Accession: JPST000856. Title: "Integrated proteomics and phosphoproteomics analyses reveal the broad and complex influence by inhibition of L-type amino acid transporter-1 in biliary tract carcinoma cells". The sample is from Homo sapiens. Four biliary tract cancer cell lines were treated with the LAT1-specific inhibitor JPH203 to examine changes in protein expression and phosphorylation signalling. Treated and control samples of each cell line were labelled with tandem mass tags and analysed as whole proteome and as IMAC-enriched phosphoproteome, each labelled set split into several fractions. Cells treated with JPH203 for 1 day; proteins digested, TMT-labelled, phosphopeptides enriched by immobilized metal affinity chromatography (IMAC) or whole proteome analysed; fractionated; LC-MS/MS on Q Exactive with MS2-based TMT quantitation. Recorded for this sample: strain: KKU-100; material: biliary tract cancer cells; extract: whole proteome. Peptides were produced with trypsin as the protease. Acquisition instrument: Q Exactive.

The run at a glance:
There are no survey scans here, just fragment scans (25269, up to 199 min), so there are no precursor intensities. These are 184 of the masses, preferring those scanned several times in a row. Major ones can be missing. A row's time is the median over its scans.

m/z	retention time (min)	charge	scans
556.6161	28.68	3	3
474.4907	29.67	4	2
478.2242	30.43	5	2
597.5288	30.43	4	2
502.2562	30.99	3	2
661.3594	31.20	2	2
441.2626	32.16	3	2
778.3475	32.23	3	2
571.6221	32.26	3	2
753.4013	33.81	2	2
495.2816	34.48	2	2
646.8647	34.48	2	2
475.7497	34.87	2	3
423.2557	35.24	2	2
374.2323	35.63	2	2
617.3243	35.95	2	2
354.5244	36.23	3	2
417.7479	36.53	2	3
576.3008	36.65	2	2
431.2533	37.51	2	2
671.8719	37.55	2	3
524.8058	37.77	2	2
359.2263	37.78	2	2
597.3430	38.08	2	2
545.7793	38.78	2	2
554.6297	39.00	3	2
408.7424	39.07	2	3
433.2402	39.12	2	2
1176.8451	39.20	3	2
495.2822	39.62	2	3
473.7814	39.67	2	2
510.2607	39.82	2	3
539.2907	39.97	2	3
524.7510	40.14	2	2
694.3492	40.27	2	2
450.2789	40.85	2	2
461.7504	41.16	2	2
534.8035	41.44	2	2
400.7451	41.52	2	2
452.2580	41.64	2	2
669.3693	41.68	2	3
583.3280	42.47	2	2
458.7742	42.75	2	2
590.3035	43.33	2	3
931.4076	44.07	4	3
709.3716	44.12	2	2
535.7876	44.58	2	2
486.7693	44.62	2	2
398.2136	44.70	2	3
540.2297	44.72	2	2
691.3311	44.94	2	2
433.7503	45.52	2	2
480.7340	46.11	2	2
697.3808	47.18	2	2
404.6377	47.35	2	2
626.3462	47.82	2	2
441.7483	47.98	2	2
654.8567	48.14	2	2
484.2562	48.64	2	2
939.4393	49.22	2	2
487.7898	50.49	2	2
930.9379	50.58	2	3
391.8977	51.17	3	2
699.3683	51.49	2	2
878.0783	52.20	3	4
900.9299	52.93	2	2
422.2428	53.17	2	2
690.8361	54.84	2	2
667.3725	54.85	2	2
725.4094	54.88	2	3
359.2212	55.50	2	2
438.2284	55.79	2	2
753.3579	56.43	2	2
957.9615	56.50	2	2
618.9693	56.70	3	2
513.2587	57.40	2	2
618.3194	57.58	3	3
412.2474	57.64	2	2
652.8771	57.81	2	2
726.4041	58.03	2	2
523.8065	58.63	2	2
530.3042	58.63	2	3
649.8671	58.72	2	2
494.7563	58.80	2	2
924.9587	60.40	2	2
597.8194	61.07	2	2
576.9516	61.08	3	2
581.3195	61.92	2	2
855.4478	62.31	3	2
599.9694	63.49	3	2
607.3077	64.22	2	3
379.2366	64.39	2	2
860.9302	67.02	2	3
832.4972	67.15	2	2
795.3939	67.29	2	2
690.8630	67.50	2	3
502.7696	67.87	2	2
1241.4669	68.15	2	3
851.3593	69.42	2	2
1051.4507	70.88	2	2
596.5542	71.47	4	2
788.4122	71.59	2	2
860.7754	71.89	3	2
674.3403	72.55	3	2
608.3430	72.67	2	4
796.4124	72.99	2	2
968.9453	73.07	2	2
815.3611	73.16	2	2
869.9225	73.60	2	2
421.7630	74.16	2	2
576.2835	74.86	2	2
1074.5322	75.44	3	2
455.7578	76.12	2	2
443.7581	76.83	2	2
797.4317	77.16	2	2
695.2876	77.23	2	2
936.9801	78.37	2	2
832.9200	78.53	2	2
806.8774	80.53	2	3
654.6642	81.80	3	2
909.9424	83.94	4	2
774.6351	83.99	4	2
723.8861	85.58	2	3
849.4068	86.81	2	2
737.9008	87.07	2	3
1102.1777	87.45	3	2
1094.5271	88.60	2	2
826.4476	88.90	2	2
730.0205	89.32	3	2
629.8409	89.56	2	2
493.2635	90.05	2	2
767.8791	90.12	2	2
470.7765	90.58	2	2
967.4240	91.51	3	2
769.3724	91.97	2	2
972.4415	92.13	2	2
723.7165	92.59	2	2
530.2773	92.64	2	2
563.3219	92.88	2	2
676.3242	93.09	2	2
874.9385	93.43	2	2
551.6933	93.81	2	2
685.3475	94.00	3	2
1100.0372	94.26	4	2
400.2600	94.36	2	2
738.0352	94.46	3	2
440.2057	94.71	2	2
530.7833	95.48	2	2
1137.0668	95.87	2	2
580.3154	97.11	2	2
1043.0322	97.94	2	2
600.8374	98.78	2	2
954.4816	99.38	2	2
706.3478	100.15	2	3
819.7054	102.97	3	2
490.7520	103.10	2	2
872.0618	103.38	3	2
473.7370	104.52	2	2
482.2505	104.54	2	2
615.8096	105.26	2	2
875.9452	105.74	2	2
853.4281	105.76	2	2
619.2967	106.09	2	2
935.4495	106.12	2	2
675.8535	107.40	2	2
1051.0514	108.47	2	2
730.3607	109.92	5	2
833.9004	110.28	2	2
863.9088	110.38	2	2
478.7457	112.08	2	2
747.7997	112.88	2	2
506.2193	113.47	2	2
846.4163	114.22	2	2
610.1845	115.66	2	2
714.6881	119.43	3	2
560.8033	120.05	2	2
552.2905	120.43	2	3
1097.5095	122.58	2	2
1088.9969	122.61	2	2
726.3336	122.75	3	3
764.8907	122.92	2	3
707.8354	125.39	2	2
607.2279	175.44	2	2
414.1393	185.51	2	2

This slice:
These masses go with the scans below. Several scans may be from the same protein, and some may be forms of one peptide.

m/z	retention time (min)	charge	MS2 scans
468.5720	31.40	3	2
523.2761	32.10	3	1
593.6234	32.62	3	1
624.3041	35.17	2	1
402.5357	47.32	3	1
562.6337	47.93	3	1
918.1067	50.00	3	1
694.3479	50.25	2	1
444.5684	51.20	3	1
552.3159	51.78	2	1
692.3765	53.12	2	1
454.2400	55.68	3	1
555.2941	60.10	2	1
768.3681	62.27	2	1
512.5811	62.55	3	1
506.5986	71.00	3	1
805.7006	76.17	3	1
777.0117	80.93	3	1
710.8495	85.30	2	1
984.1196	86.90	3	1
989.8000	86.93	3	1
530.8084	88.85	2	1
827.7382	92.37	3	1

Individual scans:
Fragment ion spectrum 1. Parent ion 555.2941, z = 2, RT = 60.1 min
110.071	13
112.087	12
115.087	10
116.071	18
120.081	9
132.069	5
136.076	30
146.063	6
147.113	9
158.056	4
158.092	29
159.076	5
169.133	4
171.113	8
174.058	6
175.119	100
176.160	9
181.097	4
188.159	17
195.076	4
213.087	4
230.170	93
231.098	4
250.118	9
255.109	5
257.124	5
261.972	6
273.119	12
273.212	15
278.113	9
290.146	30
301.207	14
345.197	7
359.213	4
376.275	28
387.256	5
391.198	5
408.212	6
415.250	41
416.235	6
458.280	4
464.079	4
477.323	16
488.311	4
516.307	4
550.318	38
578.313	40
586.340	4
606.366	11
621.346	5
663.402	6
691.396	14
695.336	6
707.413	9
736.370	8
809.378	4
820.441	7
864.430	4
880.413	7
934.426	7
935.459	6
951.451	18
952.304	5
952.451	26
Candidate: (tmt)-ANYLEDR (near certain)
Protein: Syntaxin-binding protein 3 (STXBP3, O00186)
Ion assignments: 112.087 [imm R-NH3] | 136.076 [imm Y] | 158.092 [y1-NH3] | 175.119 [y1] | 230.170 [whole tag] | 250.118 [int(NY-CO)] | 273.119 [y2-NH3] | 273.212 [a1] | 278.113 [int(NY)] | 290.146 [y2] | 301.207 [b1] | 387.256 [a2] | 391.198 [int(NYL)] | 415.250 [b2] | 550.318 [a3] | 578.313 [b3] | 663.402 [a4] | 691.396 [b4] | 695.336 [y5] | 809.378 [y6] | 820.441 [b5] | 935.459 [b6]

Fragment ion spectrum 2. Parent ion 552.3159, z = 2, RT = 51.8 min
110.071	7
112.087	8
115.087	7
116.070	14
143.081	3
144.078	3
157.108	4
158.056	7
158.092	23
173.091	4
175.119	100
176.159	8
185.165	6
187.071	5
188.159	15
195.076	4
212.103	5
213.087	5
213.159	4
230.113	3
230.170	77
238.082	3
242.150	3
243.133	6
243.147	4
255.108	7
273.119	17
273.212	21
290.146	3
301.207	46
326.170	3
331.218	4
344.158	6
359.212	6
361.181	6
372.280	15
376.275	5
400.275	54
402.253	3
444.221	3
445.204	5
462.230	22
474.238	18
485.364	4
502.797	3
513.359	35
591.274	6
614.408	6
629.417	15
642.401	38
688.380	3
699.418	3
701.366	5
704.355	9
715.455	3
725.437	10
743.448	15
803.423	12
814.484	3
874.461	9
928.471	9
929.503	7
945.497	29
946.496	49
Candidate: (tmt)-AVIETADR (near certain)
Protein: Peptidyl-prolyl cis-trans isomerase D (PPID, Q08752)
Ion assignments: 112.087 [imm R-NH3] | 157.108 [y1-H2O] | 158.092 [y1-NH3] | 173.091 [int(TA)] | 175.119 [y1] | 185.165 [int(VI-CO)] | 187.071 [int(AD)] | 213.159 [int(VI)] | 230.170 [whole tag] | 243.133 [int(IE)] | 273.119 [y2-NH3] | 273.212 [a1] | 290.146 [y2] | 301.207 [b1] | 344.158 [y3-NH3] | 361.181 [y3] | 372.280 [a2] | 400.275 [b2] | 444.221 [y4-H2O] | 445.204 [y4-NH3] | 462.230 [y4] | 485.364 [a3] | 513.359 [b3] | 591.274 [y5] | 614.408 [a4] | 642.401 [b4] | 704.355 [y6] | 715.455 [a5] | 725.437 [b5-H2O] | 743.448 [b5] | 803.423 [y7] | 814.484 [b6]

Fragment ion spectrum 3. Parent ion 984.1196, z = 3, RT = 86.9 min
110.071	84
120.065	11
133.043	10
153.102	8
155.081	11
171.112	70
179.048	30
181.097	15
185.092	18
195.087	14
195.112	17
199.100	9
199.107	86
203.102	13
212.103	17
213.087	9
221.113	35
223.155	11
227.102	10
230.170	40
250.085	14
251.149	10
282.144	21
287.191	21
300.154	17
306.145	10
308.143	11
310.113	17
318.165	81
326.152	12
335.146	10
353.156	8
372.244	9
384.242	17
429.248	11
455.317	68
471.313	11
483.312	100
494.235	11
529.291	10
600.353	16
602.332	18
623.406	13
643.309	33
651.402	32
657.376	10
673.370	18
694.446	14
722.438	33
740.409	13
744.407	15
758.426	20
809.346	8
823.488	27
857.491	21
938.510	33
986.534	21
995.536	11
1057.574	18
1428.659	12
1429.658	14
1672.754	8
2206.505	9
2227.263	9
Candidate: (tmt)-GPVPAATN(deam)GC(cam)TGDANGHLQEEPPMPTT selected as M+1 (very likely)
Protein: Inositol-3-phosphate synthase 1 (ISYNA1, Q9NPH2)
Ion assignments: 110.071 [imm H] | 120.065 [y1] | 133.043 [imm C(cam)] | 171.112 [int(PT-CO)] | 181.097 [int(PT-H2O)] | 195.087 [int(GH)] | 195.112 [int(PP)] | 199.107 [int(PT)] | 203.102 [y2-H2O] | 221.113 [y2] | 223.155 [int(HL-CO)] | 227.102 [int(EP)] | 230.170 [whole tag] | 251.149 [int(HL)] | 287.191 [b1] | 300.154 [y3-H2O] | 318.165 [y3] | 326.152 [int(PPM)] | 384.242 [b2] | 455.317 [a3] | 483.312 [b3] | 623.406 [a5] | 643.309 [y6] | 651.402 [b5] | 694.446 [a6] | 722.438 [b6] | 823.488 [b7] | 938.510 [b8] | 995.536 [b9] | 1428.659 [b13] | 1429.658 [b13 iso1]

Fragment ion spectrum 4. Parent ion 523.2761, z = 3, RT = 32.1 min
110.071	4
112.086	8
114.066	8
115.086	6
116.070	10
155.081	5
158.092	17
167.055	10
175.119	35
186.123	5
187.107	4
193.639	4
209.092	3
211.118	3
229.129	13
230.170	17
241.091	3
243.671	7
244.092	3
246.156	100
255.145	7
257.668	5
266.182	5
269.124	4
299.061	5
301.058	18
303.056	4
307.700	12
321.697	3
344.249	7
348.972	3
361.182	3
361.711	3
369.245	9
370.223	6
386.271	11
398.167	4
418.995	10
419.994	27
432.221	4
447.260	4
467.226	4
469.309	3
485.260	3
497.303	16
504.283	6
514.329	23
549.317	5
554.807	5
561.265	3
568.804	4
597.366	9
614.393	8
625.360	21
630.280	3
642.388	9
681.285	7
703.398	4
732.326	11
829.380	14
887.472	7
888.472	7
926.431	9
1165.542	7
Candidate: (tmt)-RQQPPGNEADAR (near certain)
Protein: GPI ethanolamine phosphate transferase 3, catalytic subunit (PIGO, Q8TEQ8)
Ion assignments: 112.086 [imm R-NH3] | 155.081 [int(PG)] | 158.092 [y1-NH3] | 175.119 [y1] | 193.639 [b1 2+] | 229.129 [y2-NH3] | 230.170 [whole tag] | 244.092 [int(NE)] | 246.156 [y2] | 257.668 [b2 2+] | 269.124 [int(PGN)] | 321.697 [b3 2+] | 361.182 [y3] | 361.711 [b4-NH3 2+] | 370.223 [b4 2+] | 386.271 [b1] | 398.167 [int(PGNE)] | 432.221 [y4] | 447.260 [b6 2+] | 497.303 [b2-NH3] | 504.283 [b7 2+] | 514.329 [b2] | 561.265 [y5] | 568.804 [b8 2+] | 614.393 [a3] | 625.360 [b3-NH3] | 642.388 [b3] | 732.326 [y7] | 829.380 [y8] | 926.431 [y9]

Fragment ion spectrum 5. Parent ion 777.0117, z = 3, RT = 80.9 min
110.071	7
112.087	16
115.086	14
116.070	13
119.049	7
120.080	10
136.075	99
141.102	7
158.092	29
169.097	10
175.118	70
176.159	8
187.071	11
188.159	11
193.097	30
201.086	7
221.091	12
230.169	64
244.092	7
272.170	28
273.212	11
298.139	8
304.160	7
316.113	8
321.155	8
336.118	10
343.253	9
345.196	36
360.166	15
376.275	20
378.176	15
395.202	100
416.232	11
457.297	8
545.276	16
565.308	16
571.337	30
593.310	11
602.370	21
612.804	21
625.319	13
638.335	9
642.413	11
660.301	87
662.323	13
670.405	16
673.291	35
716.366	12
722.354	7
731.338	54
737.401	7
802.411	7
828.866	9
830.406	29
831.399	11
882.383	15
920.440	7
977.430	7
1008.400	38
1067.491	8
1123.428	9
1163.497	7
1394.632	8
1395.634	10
Candidate: (tmt)-DAEDAVYGRDGYDYDGYR (near certain)
Protein: Serine/arginine-rich splicing factor 1 (SRSF1, Q07955)
Ion assignments: 112.087 [imm R-NH3] | 136.075 [imm Y] | 158.092 [y1-NH3] | 175.118 [y1] | 187.071 [int(DA)] | 193.097 [int(YG-CO)] | 201.086 [int(AE)] | 221.091 [int(YG)] | 230.169 [whole tag] | 316.113 [int(AED)] | 321.155 [y2-NH3] | 336.118 [int(DGY)] | 345.196 [b1] | 378.176 [y3-NH3] | 395.202 [y3] | 416.232 [b2] | 545.276 [b3] | 660.301 [b4] | 673.291 [y5] | 731.338 [b5] | 802.411 [a6] | 828.866 [b13 2+] | 830.406 [b6] | 1008.400 [y8] | 1123.428 [y9]

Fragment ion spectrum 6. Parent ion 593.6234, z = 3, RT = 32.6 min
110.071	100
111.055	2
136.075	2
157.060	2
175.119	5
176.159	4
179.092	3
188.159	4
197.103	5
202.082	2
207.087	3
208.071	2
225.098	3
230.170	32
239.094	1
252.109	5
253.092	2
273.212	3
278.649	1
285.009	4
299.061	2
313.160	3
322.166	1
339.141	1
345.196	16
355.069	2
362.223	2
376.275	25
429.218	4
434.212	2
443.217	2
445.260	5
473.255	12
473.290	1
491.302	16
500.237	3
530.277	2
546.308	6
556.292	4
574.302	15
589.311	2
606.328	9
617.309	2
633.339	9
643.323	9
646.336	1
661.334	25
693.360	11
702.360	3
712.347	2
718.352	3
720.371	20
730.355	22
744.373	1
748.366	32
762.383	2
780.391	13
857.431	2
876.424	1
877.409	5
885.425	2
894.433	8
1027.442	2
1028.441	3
Candidate: (tmt)-DQTSSHNSSDDK(tmt) (near certain)
Protein: Cytokine-like nuclear factor N-PAC (GLYR1, Q49A26)
Ion assignments: 110.071 [imm H] | 197.103 [int(SH-CO)] | 202.082 [int(NS)] | 207.087 [int(SH-H2O)] | 225.098 [int(SH)] | 230.170 [whole tag] | 252.109 [int(HN)] | 339.141 [int(SHN)] | 345.196 [b1] | 376.275 [y1] | 434.212 [b6-H2O 2+] | 443.217 [b6 2+] | 445.260 [a2] | 473.255 [b2] | 473.290 [y2-H2O] | 491.302 [y2] | 500.237 [b7 2+] | 546.308 [a3] | 556.292 [b3-H2O] | 574.302 [b3] | 606.328 [y3] | 633.339 [a4] | 643.323 [b4-H2O] | 661.334 [b4] | 693.360 [y4] | 720.371 [a5] | 730.355 [b5-H2O] | 748.366 [b5] | 762.383 [y5-H2O] | 780.391 [y5] | 857.431 [a6] | 876.424 [y6-H2O] | 877.409 [y6-NH3] | 885.425 [b6] | 894.433 [y6]

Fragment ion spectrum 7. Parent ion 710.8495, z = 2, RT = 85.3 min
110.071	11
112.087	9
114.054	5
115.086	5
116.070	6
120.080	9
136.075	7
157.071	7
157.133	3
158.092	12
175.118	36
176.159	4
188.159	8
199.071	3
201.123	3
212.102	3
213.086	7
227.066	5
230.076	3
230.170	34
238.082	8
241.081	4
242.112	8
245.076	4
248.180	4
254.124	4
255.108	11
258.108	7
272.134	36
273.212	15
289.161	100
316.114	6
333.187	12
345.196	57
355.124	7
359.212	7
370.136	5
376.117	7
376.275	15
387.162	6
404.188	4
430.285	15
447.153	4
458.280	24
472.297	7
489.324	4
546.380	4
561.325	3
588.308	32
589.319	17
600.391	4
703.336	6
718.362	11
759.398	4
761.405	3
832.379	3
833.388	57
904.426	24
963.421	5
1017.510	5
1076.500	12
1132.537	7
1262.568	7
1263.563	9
Candidate: (tmt)-DIMEDAIDNR (near certain)
Protein: Syntaxin-binding protein 3 (STXBP3, O00186)
Ion assignments: 112.087 [imm R-NH3] | 158.092 [y1-NH3] | 175.118 [y1] | 227.066 [int(ED-H2O)] | 230.076 [int(DN)] | 230.170 [whole tag] | 245.076 [int(ED)] | 272.134 [y2-NH3] | 289.161 [y2] | 316.114 [int(EDA)] | 345.196 [b1] | 376.117 [int(MED)] | 387.162 [y3-NH3] | 404.188 [y3] | 430.285 [a2] | 447.153 [int(MEDA)] | 458.280 [b2] | 561.325 [a3] | 588.308 [y5] | 589.319 [b3] | 703.336 [y6] | 718.362 [b4] | 832.379 [y7] | 833.388 [b5] | 904.426 [b6] | 963.421 [y8] | 1017.510 [b7] | 1076.500 [y9] | 1132.537 [b8]

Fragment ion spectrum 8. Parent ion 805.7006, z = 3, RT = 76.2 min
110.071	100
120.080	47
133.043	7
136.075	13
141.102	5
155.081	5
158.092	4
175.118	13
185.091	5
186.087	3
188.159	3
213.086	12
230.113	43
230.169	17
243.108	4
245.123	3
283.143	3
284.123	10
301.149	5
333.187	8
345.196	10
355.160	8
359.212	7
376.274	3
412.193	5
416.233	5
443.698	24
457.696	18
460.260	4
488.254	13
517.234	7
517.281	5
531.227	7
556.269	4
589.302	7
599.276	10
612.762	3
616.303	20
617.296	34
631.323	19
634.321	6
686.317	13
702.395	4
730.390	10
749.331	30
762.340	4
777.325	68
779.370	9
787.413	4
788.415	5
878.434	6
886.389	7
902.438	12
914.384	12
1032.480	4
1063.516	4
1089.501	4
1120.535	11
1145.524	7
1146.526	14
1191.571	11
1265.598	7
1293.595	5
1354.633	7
Candidate: (tmt)-EEEC(cam)HFYAGGQVYPGEASR (near certain)
Protein: Peroxiredoxin-4 (PRDX4, Q13162)
Ion assignments: 110.071 [imm H] | 120.080 [imm F] | 133.043 [imm C(cam)] | 136.075 [imm Y] | 155.081 [int(PG)] | 158.092 [y1-NH3] | 175.118 [y1] | 186.087 [int(GQ)] | 230.169 [whole tag] | 243.108 [int(GGQ)] | 245.123 [y2-NH3] | 284.123 [int(PGE)] | 333.187 [y3] | 355.160 [int(PGEA)] | 359.212 [b1] | 457.696 [b5 2+] | 460.260 [a2] | 488.254 [b2] | 531.227 [b6 2+] | 589.302 [a3] | 612.762 [b7 2+] | 616.303 [y6] | 617.296 [b3] | 749.331 [a4] | 762.340 [y7-NH3] | 777.325 [b4] | 779.370 [y7] | 878.434 [y8] | 886.389 [a5] | 914.384 [b5] | 1063.516 [y10] | 1120.535 [y11] | 1191.571 [y12] | 1354.633 [y13]

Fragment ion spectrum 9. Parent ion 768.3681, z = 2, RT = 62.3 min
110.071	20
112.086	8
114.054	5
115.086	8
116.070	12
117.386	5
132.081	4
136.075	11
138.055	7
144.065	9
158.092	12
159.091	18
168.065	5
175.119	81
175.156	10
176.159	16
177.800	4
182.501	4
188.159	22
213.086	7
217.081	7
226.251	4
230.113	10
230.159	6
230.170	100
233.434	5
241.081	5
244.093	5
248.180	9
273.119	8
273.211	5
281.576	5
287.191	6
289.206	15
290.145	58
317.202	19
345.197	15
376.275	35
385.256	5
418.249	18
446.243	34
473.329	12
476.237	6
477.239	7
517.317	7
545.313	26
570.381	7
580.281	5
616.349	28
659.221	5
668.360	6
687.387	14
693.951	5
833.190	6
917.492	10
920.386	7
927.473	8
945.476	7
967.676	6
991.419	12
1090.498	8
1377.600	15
Candidate: (tmt)-SEVAAGGGSWDDR (near certain)
Protein: Microtubule-associated protein 1S (MAP1S, Q66K74)
Ion assignments: 112.086 [imm R-NH3] | 158.092 [y1-NH3] | 159.091 [imm W] | 175.119 [y1] | 230.170 [whole tag] | 273.119 [y2-NH3] | 289.206 [a1] | 290.145 [y2] | 317.202 [b1] | 418.249 [a2] | 446.243 [b2] | 517.317 [a3] | 545.313 [b3] | 616.349 [b4] | 687.387 [b5] | 917.492 [a9] | 920.386 [y9] | 927.473 [b9-H2O] | 945.476 [b9] | 991.419 [y10] | 1090.498 [y11]

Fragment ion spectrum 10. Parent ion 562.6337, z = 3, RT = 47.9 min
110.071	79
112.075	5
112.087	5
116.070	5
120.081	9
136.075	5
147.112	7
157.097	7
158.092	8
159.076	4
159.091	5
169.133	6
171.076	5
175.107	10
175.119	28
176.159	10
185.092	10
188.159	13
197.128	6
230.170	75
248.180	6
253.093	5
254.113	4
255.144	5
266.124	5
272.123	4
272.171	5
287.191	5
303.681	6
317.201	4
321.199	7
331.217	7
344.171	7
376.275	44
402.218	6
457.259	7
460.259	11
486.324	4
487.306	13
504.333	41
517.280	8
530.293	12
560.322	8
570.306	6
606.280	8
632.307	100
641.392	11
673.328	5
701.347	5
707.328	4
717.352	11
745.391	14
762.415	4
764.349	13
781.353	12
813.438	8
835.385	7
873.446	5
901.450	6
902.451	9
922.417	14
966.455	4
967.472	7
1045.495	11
Candidate: (tmt)-TEGDLQGDHQK(tmt) (near certain)
Protein: Complex I intermediate-associated protein 30, mitochondrial (NDUFAF1, Q9Y375)
Ion assignments: 110.071 [imm H] | 230.170 [whole tag] | 253.093 [int(DH)] | 266.124 [int(HQ)] | 321.199 [y3 2+] | 331.217 [b1] | 376.275 [y1] | 460.259 [b2] | 486.324 [y2-H2O] | 487.306 [y2-NH3] | 504.333 [y2] | 517.280 [b3] | 632.307 [b4] | 641.392 [y3] | 745.391 [b5] | 813.438 [y5] | 873.446 [b6] | 1045.495 [b8]

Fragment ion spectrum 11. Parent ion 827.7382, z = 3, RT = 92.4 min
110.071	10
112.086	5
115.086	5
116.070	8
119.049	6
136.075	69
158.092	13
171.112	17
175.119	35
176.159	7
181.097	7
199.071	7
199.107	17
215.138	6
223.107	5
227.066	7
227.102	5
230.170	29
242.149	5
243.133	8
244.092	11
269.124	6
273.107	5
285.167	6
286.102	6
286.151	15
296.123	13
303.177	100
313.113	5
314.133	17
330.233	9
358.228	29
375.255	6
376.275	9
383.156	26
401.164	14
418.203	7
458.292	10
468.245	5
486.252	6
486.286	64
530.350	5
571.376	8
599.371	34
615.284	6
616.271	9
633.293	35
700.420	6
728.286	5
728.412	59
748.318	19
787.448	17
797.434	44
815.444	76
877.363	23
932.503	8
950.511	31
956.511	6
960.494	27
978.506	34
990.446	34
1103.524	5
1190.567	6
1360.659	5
Candidate: (tmt)-QQIESYPTDSILEDQSDQR (near certain)
Protein: SWI/SNF-related matrix-associated actin-dependent regulator of chromatin subfamily B member 1 (SMARCB1, Q12824)
Ion assignments: 112.086 [imm R-NH3] | 136.075 [imm Y] | 158.092 [y1-NH3] | 171.112 [int(PT-CO)] | 175.119 [y1] | 181.097 [int(PT-H2O)] | 199.107 [int(PT)] | 215.138 [int(IE-CO)] | 230.170 [whole tag] | 242.149 [int(QI)] | 243.133 [int(IE)] | 244.092 [int(DQ)] | 285.167 [y2-H2O] | 286.151 [y2-NH3] | 296.123 [int(PTD-H2O)] | 303.177 [y2] | 314.133 [int(PTD)] | 330.233 [a1] | 358.228 [b1] | 401.164 [int(PTDS)] | 418.203 [y3] | 458.292 [a2] | 486.286 [b2] | 571.376 [a3] | 599.371 [b3] | 615.284 [y5-H2O] | 616.271 [y5-NH3] | 633.293 [y5] | 700.420 [a4] | 728.412 [b4] | 748.318 [y6] | 787.448 [a5] | 797.434 [b5-H2O] | 815.444 [b5] | 877.363 [y7] | 950.511 [a6] | 960.494 [b6-H2O] | 978.506 [b6] | 990.446 [y8] | 1103.524 [y9] | 1190.567 [y10] | 1360.659 [b10-H2O]

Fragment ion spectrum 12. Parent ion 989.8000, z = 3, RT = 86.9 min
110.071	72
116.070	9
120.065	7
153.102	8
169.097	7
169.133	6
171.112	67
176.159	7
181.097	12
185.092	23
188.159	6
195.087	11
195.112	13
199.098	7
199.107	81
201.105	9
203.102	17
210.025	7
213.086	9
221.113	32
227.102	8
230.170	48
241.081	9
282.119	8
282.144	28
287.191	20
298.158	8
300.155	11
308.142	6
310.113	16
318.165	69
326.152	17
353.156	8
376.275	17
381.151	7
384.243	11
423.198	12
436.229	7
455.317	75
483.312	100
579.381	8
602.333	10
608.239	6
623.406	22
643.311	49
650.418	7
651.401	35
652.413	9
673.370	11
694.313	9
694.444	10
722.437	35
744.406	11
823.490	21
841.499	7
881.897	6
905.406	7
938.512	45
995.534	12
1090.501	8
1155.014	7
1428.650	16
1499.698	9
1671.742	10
Candidate: (tmt)-GPVPAATN(deam)GC(cam)TGDANGHLQEEPPM(ox)PTT selected as M+2 (very likely)
Protein: Inositol-3-phosphate synthase 1 (ISYNA1, Q9NPH2)
Ion assignments: 110.071 [imm H] | 120.065 [y1] | 169.097 [int(PA)] | 171.112 [int(PT-CO)] | 181.097 [int(PT-H2O)] | 195.087 [int(GH)] | 195.112 [int(PP)] | 199.107 [int(PT)] | 203.102 [y2-H2O] | 221.113 [y2] | 227.102 [int(EP)] | 230.170 [whole tag] | 287.191 [b1] | 300.155 [y3-H2O] | 318.165 [y3] | 384.243 [b2] | 436.229 [int(GHLQ)] | 455.317 [a3] | 483.312 [b3] | 623.406 [a5] | 651.401 [b5] | 694.444 [a6] | 722.437 [b6] | 823.490 [b7] | 938.512 [b8] | 995.534 [b9] | 1428.650 [b13] | 1499.698 [b14]

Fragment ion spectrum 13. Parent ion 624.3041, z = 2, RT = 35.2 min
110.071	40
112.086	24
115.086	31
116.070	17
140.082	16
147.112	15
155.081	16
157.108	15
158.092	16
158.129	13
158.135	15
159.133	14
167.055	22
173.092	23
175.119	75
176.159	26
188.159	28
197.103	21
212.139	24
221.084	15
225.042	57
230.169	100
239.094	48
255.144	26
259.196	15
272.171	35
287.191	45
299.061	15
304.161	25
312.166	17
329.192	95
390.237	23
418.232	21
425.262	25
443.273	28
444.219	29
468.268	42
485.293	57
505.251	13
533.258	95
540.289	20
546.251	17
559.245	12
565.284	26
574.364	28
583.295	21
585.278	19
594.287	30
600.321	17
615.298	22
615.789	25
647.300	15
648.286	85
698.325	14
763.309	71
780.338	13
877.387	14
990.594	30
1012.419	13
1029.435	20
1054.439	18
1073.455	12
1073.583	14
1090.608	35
Candidate: (tmt)-GMDDDRGPR (near certain)
Protein: Eukaryotic translation initiation factor 3 subunit A (EIF3A, Q14152)
Ion assignments: 112.086 [imm R-NH3] | 155.081 [int(GP)] | 157.108 [y1-H2O] | 158.092 [y1-NH3] | 175.119 [y1] | 230.169 [whole tag] | 255.144 [y2-NH3] | 259.196 [a1] | 272.171 [y2] | 287.191 [b1] | 312.166 [y3-NH3] | 329.192 [y3] | 390.237 [a2] | 418.232 [b2] | 468.268 [y4-NH3] | 485.293 [y4] | 533.258 [b3] | 583.295 [y5-NH3] | 600.321 [y5] | 615.298 [prec-H2O 2+] | 615.789 [prec-NH3 2+] | 648.286 [b4] | 698.325 [y6-NH3] | 763.309 [b5]

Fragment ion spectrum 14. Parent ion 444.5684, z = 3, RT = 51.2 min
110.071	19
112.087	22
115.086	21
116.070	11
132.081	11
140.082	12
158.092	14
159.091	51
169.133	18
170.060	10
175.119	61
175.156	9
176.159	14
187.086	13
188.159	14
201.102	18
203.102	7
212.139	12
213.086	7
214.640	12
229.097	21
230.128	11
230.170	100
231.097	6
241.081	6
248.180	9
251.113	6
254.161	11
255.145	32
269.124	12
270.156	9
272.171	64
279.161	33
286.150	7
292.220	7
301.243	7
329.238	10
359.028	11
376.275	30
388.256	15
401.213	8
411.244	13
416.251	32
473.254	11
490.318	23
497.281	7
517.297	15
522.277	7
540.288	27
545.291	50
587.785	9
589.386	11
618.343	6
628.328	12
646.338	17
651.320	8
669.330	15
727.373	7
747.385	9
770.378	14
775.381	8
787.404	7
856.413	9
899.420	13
Candidate: (tmt)-WETEERPR (near certain)
Protein: Peroxiredoxin-4 (PRDX4, Q13162)
Ion assignments: 112.087 [imm R-NH3] | 158.092 [y1-NH3] | 159.091 [imm W] | 175.119 [y1] | 203.102 [int(ET-CO)] | 213.086 [int(ET-H2O)] | 214.640 [y3 2+] | 230.170 [whole tag] | 231.097 [int(ET)] | 254.161 [y2-H2O] | 255.145 [y2-NH3] | 270.156 [y4-H2O 2+] | 272.171 [y2] | 279.161 [y4 2+] | 286.150 [int(ER)] | 388.256 [a1] | 411.244 [y3-NH3] | 416.251 [b1] | 517.297 [a2] | 540.288 [y4-NH3] | 545.291 [b2] | 618.343 [a3] | 628.328 [b3-H2O] | 646.338 [b3] | 669.330 [y5-NH3] | 747.385 [a4] | 770.378 [y6-NH3] | 775.381 [b4] | 787.404 [y6] | 899.420 [y7-NH3]

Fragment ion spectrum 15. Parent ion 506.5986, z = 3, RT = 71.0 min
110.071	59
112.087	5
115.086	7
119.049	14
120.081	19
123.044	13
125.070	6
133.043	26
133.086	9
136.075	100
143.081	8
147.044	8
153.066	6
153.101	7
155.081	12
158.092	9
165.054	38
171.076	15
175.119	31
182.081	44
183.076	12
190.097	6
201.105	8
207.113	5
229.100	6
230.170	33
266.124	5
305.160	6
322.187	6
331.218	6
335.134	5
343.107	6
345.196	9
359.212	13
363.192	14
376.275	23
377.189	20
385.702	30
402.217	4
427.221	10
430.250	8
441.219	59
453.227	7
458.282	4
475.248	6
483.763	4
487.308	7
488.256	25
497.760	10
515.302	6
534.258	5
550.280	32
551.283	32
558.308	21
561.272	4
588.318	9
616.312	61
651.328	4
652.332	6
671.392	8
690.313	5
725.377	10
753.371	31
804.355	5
Candidate: (tmt)-EEQHQLAVTAY (near certain)
Protein: Eukaryotic translation initiation factor 3 subunit A (EIF3A, Q14152)
Ion assignments: 110.071 [imm H] | 136.075 [imm Y] | 182.081 [y1] | 230.170 [whole tag] | 266.124 [int(QH)] | 331.218 [a1] | 359.212 [b1] | 377.189 [b4 2+] | 441.219 [b5 2+] | 488.256 [b2] | 497.760 [b6 2+] | 588.318 [a3] | 616.312 [b3] | 725.377 [a4] | 753.371 [b4]

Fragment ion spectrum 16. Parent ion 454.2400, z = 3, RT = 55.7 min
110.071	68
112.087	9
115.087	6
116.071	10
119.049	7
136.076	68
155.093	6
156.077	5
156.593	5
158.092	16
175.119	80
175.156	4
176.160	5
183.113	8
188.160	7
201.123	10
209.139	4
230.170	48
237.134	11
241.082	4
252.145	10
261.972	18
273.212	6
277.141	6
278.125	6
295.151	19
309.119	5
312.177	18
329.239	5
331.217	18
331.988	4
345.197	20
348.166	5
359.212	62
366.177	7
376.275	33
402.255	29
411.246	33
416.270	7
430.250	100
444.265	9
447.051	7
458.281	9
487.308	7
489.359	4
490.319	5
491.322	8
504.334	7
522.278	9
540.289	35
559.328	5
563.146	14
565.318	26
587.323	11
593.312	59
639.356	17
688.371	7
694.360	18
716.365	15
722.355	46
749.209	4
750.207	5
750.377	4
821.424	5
Candidate: (tmt)-EAYEVEVHR (near certain)
Protein: Protein O-linked-mannose beta-1,2-N-acetylglucosaminyltransferase 1 (POMGNT1, Q8WZA1)
Ion assignments: 110.071 [imm H] | 112.087 [imm R-NH3] | 136.076 [imm Y] | 156.593 [y2 2+] | 158.092 [y1-NH3] | 175.119 [y1] | 209.139 [int(VH-CO)] | 230.170 [whole tag] | 237.134 [int(VH)] | 295.151 [y2-NH3] | 312.177 [y2] | 331.217 [a1] | 348.166 [int(EVH-H2O)] | 359.212 [b1] | 366.177 [int(EVH)] | 402.255 [a2] | 411.246 [y3] | 430.250 [b2] | 522.278 [y4-H2O] | 540.289 [y4] | 565.318 [a3] | 593.312 [b3] | 639.356 [y5] | 694.360 [a4] | 722.355 [b4] | 821.424 [b5]

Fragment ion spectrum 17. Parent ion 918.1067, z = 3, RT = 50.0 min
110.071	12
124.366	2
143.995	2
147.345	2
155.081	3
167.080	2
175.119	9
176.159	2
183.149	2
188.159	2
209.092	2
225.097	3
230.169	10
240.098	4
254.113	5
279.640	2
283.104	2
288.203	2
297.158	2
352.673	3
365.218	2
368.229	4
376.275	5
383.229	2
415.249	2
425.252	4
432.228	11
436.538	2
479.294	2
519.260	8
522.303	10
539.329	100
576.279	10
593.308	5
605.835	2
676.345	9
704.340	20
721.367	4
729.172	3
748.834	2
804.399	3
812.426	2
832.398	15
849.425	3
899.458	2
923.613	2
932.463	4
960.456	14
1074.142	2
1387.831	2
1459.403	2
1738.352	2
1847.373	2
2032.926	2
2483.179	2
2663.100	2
Candidate: (tmt)-GHETTGHT(ph)YERVLQQQGSQER selected as M+2 (toss-up); alternatively (tmt)-GHETTGHTY(ph)ERVLQQQGSQER selected as M+2 (toss-up)
Protein: Uncharacterized protein C11orf52 (C11orf52, Q96A22), if the peptide is right
Ion assignments (best match): 110.071 [imm H] | 175.119 [y1] | 279.640 [y5-H2O 2+] | 352.673 [y6 2+] | 432.228 [y3] | 519.260 [y4] | 576.279 [y5] | 704.340 [y6] | 812.426 [b6] | 832.398 [y7] | 960.456 [y8]

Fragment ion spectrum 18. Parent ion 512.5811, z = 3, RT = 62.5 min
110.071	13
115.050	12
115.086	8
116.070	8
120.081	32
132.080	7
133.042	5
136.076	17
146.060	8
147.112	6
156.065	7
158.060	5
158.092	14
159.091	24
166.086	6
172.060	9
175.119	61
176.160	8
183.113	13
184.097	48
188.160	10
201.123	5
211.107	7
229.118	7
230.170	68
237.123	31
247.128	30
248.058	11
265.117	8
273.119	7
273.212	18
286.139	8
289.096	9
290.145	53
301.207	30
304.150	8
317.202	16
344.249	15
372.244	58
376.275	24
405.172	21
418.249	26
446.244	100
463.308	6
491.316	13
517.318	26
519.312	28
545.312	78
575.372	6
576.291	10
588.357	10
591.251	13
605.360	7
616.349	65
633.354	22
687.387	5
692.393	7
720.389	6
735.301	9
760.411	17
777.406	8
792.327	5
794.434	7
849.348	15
The same neutral mass as scan 9, at another charge and at about the same time. Shared peaks include scan 9's b1, b2, b3, b4, b5, y1 and y2.
Candidate: (tmt)-SEVAAGGGSWDDR (near certain)
Protein: Microtubule-associated protein 1S (MAP1S, Q66K74)
Ion assignments: 115.050 [int(GG)] | 158.092 [y1-NH3] | 159.091 [imm W] | 175.119 [y1] | 201.123 [int(EV-CO)] | 211.107 [int(EV-H2O)] | 229.118 [int(EV)] | 230.170 [whole tag] | 273.119 [y2-NH3] | 290.145 [y2] | 317.202 [b1] | 405.172 [y3] | 418.249 [a2] | 446.244 [b2] | 517.318 [a3] | 545.312 [b3] | 588.357 [a4] | 591.251 [y4] | 616.349 [b4] | 687.387 [b5] | 735.301 [y6] | 792.327 [y7] | 849.348 [y8]

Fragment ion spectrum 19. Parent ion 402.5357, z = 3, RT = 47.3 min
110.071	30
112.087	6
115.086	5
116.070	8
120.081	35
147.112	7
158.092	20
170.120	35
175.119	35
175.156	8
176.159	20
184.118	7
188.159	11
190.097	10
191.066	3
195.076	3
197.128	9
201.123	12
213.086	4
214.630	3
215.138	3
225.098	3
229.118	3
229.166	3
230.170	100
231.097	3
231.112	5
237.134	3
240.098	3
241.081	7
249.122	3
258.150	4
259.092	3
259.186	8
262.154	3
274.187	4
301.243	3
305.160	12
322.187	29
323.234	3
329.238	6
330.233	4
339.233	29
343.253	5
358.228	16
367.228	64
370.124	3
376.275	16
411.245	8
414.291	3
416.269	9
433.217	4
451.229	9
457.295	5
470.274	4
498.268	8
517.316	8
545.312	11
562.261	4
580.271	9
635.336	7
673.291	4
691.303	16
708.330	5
Candidate: (tmt)-HMQEEFR (near certain)
Protein: GPI ethanolamine phosphate transferase 3, catalytic subunit (PIGO, Q8TEQ8)
Ion assignments: 110.071 [imm H] | 112.087 [imm R-NH3] | 120.081 [imm F] | 158.092 [y1-NH3] | 175.119 [y1] | 184.118 [b1 2+] | 230.170 [whole tag] | 231.097 [int(EE-CO)] | 241.081 [int(EE-H2O)] | 259.092 [int(EE)] | 305.160 [y2-NH3] | 322.187 [y2] | 339.233 [a1] | 367.228 [b1] | 433.217 [y3-H2O] | 451.229 [y3] | 470.274 [a2] | 498.268 [b2] | 562.261 [y4-H2O] | 580.271 [y4] | 691.303 [y5-NH3] | 708.330 [y5]

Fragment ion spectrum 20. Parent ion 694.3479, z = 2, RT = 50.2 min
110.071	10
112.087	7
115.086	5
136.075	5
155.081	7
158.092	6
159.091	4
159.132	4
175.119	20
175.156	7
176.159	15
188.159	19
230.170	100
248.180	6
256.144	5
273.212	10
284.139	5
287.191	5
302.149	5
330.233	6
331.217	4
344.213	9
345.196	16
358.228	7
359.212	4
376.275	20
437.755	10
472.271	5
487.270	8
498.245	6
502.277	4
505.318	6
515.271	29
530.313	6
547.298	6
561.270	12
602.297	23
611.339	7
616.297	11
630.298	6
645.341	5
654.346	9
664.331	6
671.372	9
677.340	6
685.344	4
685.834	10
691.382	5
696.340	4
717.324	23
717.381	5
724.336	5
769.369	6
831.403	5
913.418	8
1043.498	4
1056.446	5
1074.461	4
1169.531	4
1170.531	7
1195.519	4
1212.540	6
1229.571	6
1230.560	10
Candidate: (tmt)-GAEDDRGPWR (near certain)
Protein: Eukaryotic translation initiation factor 3 subunit A (EIF3A, Q14152)
Ion assignments: 112.087 [imm R-NH3] | 158.092 [y1-NH3] | 159.091 [imm W] | 175.119 [y1] | 230.170 [whole tag] | 287.191 [b1] | 330.233 [a2] | 358.228 [b2] | 487.270 [b3] | 498.245 [y4-NH3] | 515.271 [y4] | 602.297 [b4] | 654.346 [y5-NH3] | 671.372 [y5] | 685.344 [prec-H2O 2+] | 685.834 [prec-NH3 2+] | 717.324 [b5] | 769.369 [y6-NH3] | 913.418 [b7-NH3]

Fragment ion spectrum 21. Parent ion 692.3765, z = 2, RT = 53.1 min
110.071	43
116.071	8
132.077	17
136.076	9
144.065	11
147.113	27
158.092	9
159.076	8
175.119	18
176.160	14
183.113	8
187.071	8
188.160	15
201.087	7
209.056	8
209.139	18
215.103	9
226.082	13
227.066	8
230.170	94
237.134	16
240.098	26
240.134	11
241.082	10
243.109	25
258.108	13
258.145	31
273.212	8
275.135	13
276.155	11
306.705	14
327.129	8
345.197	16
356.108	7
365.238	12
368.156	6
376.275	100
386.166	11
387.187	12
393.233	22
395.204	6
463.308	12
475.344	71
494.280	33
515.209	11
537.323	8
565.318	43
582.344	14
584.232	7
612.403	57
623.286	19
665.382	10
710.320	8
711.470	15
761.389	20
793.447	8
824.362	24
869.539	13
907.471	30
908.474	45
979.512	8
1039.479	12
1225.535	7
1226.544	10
Candidate: (ac)-TNQESAVHVK(tmt) (near certain)
Protein: Isoform 1 of Cytosolic 5'-nucleotidase 3A (NT5C3A, Q9H0P0-1)
Ion assignments: 110.071 [imm H] | 116.071 [a1] | 144.065 [b1] | 230.170 [whole tag] | 240.098 [b2-H2O] | 240.134 [int(SAV-H2O)] | 241.082 [b2-NH3] | 258.108 [b2] | 258.145 [int(SAV)] | 368.156 [b3-H2O] | 376.275 [y1] | 386.166 [b3] | 387.187 [int(ESAV)] | 395.204 [int(SAVH)] | 475.344 [y2] | 515.209 [b4] | 584.232 [b5-H2O] | 612.403 [y3] | 711.470 [y4] | 869.539 [y6]
Likely interfering peptide: (tmt)-DYDSNLNASR (2+, m/z 692.34): 175.119 [y1] | 623.286 [b3] | 710.320 [b4] | 761.389 [y7] | 824.362 [b5] | 1039.479 [y9]

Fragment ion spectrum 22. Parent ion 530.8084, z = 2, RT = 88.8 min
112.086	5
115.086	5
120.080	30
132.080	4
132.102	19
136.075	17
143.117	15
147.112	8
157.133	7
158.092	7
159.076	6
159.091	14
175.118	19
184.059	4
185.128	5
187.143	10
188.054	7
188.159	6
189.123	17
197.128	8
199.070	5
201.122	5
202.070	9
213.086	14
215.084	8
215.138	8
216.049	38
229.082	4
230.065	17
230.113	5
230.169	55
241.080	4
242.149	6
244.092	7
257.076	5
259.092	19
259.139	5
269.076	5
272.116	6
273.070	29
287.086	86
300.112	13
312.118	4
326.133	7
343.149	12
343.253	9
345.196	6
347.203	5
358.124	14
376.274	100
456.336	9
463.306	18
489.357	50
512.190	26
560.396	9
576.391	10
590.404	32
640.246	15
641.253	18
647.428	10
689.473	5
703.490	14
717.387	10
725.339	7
Candidate: not identified

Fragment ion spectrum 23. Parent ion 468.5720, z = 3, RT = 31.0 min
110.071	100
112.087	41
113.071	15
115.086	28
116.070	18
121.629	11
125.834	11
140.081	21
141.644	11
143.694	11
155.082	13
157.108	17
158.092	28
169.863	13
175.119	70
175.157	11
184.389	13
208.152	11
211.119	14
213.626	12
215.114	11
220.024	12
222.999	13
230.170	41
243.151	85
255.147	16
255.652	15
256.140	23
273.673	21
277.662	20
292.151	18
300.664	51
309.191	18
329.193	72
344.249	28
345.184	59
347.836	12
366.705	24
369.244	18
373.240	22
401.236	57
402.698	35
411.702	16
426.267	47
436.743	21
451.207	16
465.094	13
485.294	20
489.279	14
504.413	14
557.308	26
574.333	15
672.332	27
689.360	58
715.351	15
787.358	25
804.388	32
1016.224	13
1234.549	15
Against scan 13, this peptide measures about 156.10 Da heavier. The peaks in common include scan 13's y1, y3 and y4. Moved by the same mass: that scan's b2 to 574.333 (b3 here), b3 to 689.360 (b4 here), b4 to 804.388 (b5 here).
Candidate: (tmt)-RGMDDDRGPR (near certain)
Protein: Eukaryotic translation initiation factor 3 subunit A (EIF3A, Q14152)
Ion assignments: 112.087 [imm R-NH3] | 155.082 [int(GP)] | 157.108 [y1-H2O] | 158.092 [y1-NH3] | 175.119 [y1] | 230.170 [whole tag] | 243.151 [y4 2+] | 255.147 [y2-NH3] | 292.151 [y5-NH3 2+] | 300.664 [y5 2+] | 329.193 [y3] | 345.184 [b4 2+] | 402.698 [b5 2+] | 426.267 [b2-NH3] | 451.207 [b6-H2O 2+] | 485.294 [y4] | 557.308 [b3-NH3] | 574.333 [b3] | 672.332 [b4-NH3] | 689.360 [b4] | 715.351 [y6] | 787.358 [b5-NH3] | 804.388 [b5]

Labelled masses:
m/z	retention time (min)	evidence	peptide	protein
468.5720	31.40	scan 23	(tmt)-RGMDDDRGPR	EIF3A
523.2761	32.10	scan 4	(tmt)-RQQPPGNEADAR	PIGO
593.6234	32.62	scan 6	(tmt)-DQTSSHNSSDDK(tmt)	GLYR1
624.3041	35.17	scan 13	(tmt)-GMDDDRGPR	EIF3A
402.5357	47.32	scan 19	(tmt)-HMQEEFR	PIGO
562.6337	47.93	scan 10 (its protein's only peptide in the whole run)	(tmt)-TEGDLQGDHQK(tmt)	NDUFAF1 (rests on one peptide)
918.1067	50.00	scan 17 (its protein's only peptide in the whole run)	(tmt)-GHETTGHT(ph)YERVLQQQGSQER selected as M+2 (only a guess)	C11orf52, if the peptide is right (rests on one peptide)
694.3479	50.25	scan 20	(tmt)-GAEDDRGPWR	EIF3A
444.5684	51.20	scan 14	(tmt)-WETEERPR	PRDX4
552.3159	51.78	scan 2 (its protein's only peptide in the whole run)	(tmt)-AVIETADR	PPID (rests on one peptide)
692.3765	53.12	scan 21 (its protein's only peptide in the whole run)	(ac)-TNQESAVHVK(tmt)	NT5C3A (rests on one peptide)
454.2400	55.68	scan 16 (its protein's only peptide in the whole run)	(tmt)-EAYEVEVHR	POMGNT1 (rests on one peptide)
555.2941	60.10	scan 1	(tmt)-ANYLEDR	STXBP3
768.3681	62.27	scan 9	(tmt)-SEVAAGGGSWDDR	MAP1S
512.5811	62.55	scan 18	(tmt)-SEVAAGGGSWDDR	MAP1S
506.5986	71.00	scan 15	(tmt)-EEQHQLAVTAY	EIF3A
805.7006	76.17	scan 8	(tmt)-EEEC(cam)HFYAGGQVYPGEASR	PRDX4
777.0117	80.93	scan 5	(tmt)-DAEDAVYGRDGYDYDGYR	SRSF1
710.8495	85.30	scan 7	(tmt)-DIMEDAIDNR	STXBP3
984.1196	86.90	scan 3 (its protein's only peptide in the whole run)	(tmt)-GPVPAATN(deam)GC(cam)TGDANGHLQEEPPMPTT selected as M+1	ISYNA1 (rests on one peptide)
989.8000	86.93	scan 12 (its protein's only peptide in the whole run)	(tmt)-GPVPAATN(deam)GC(cam)TGDANGHLQEEPPM(ox)PTT selected as M+2	ISYNA1 (rests on one peptide)
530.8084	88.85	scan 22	unknown	-
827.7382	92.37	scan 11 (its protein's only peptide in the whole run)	(tmt)-QQIESYPTDSILEDQSDQR	SMARCB1 (rests on one peptide)

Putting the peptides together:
- Scans 1 and 7: 2 peptides of Syntaxin-binding protein 3 (STXBP3, O00186). These scans cover residues 480-489 and 519-525 of its 592 residues.
- Scans 4 and 19: 2 peptides of GPI ethanolamine phosphate transferase 3, catalytic subunit (PIGO, Q8TEQ8). These scans cover residues 803-809 and 972-983 of its 1089 residues.
- Scans 8 and 14: 2 peptides of Peroxiredoxin-4 (PRDX4, Q13162). These scans cover residues 38-45 and 48-66 of its 271 residues.
- Scans 13, 15, 20 and 23: 4 peptides of Eukaryotic translation initiation factor 3 subunit A (EIF3A, Q14152). These scans cover residues 547-557, 960-969 and 1132-1141 of its 1382 residues.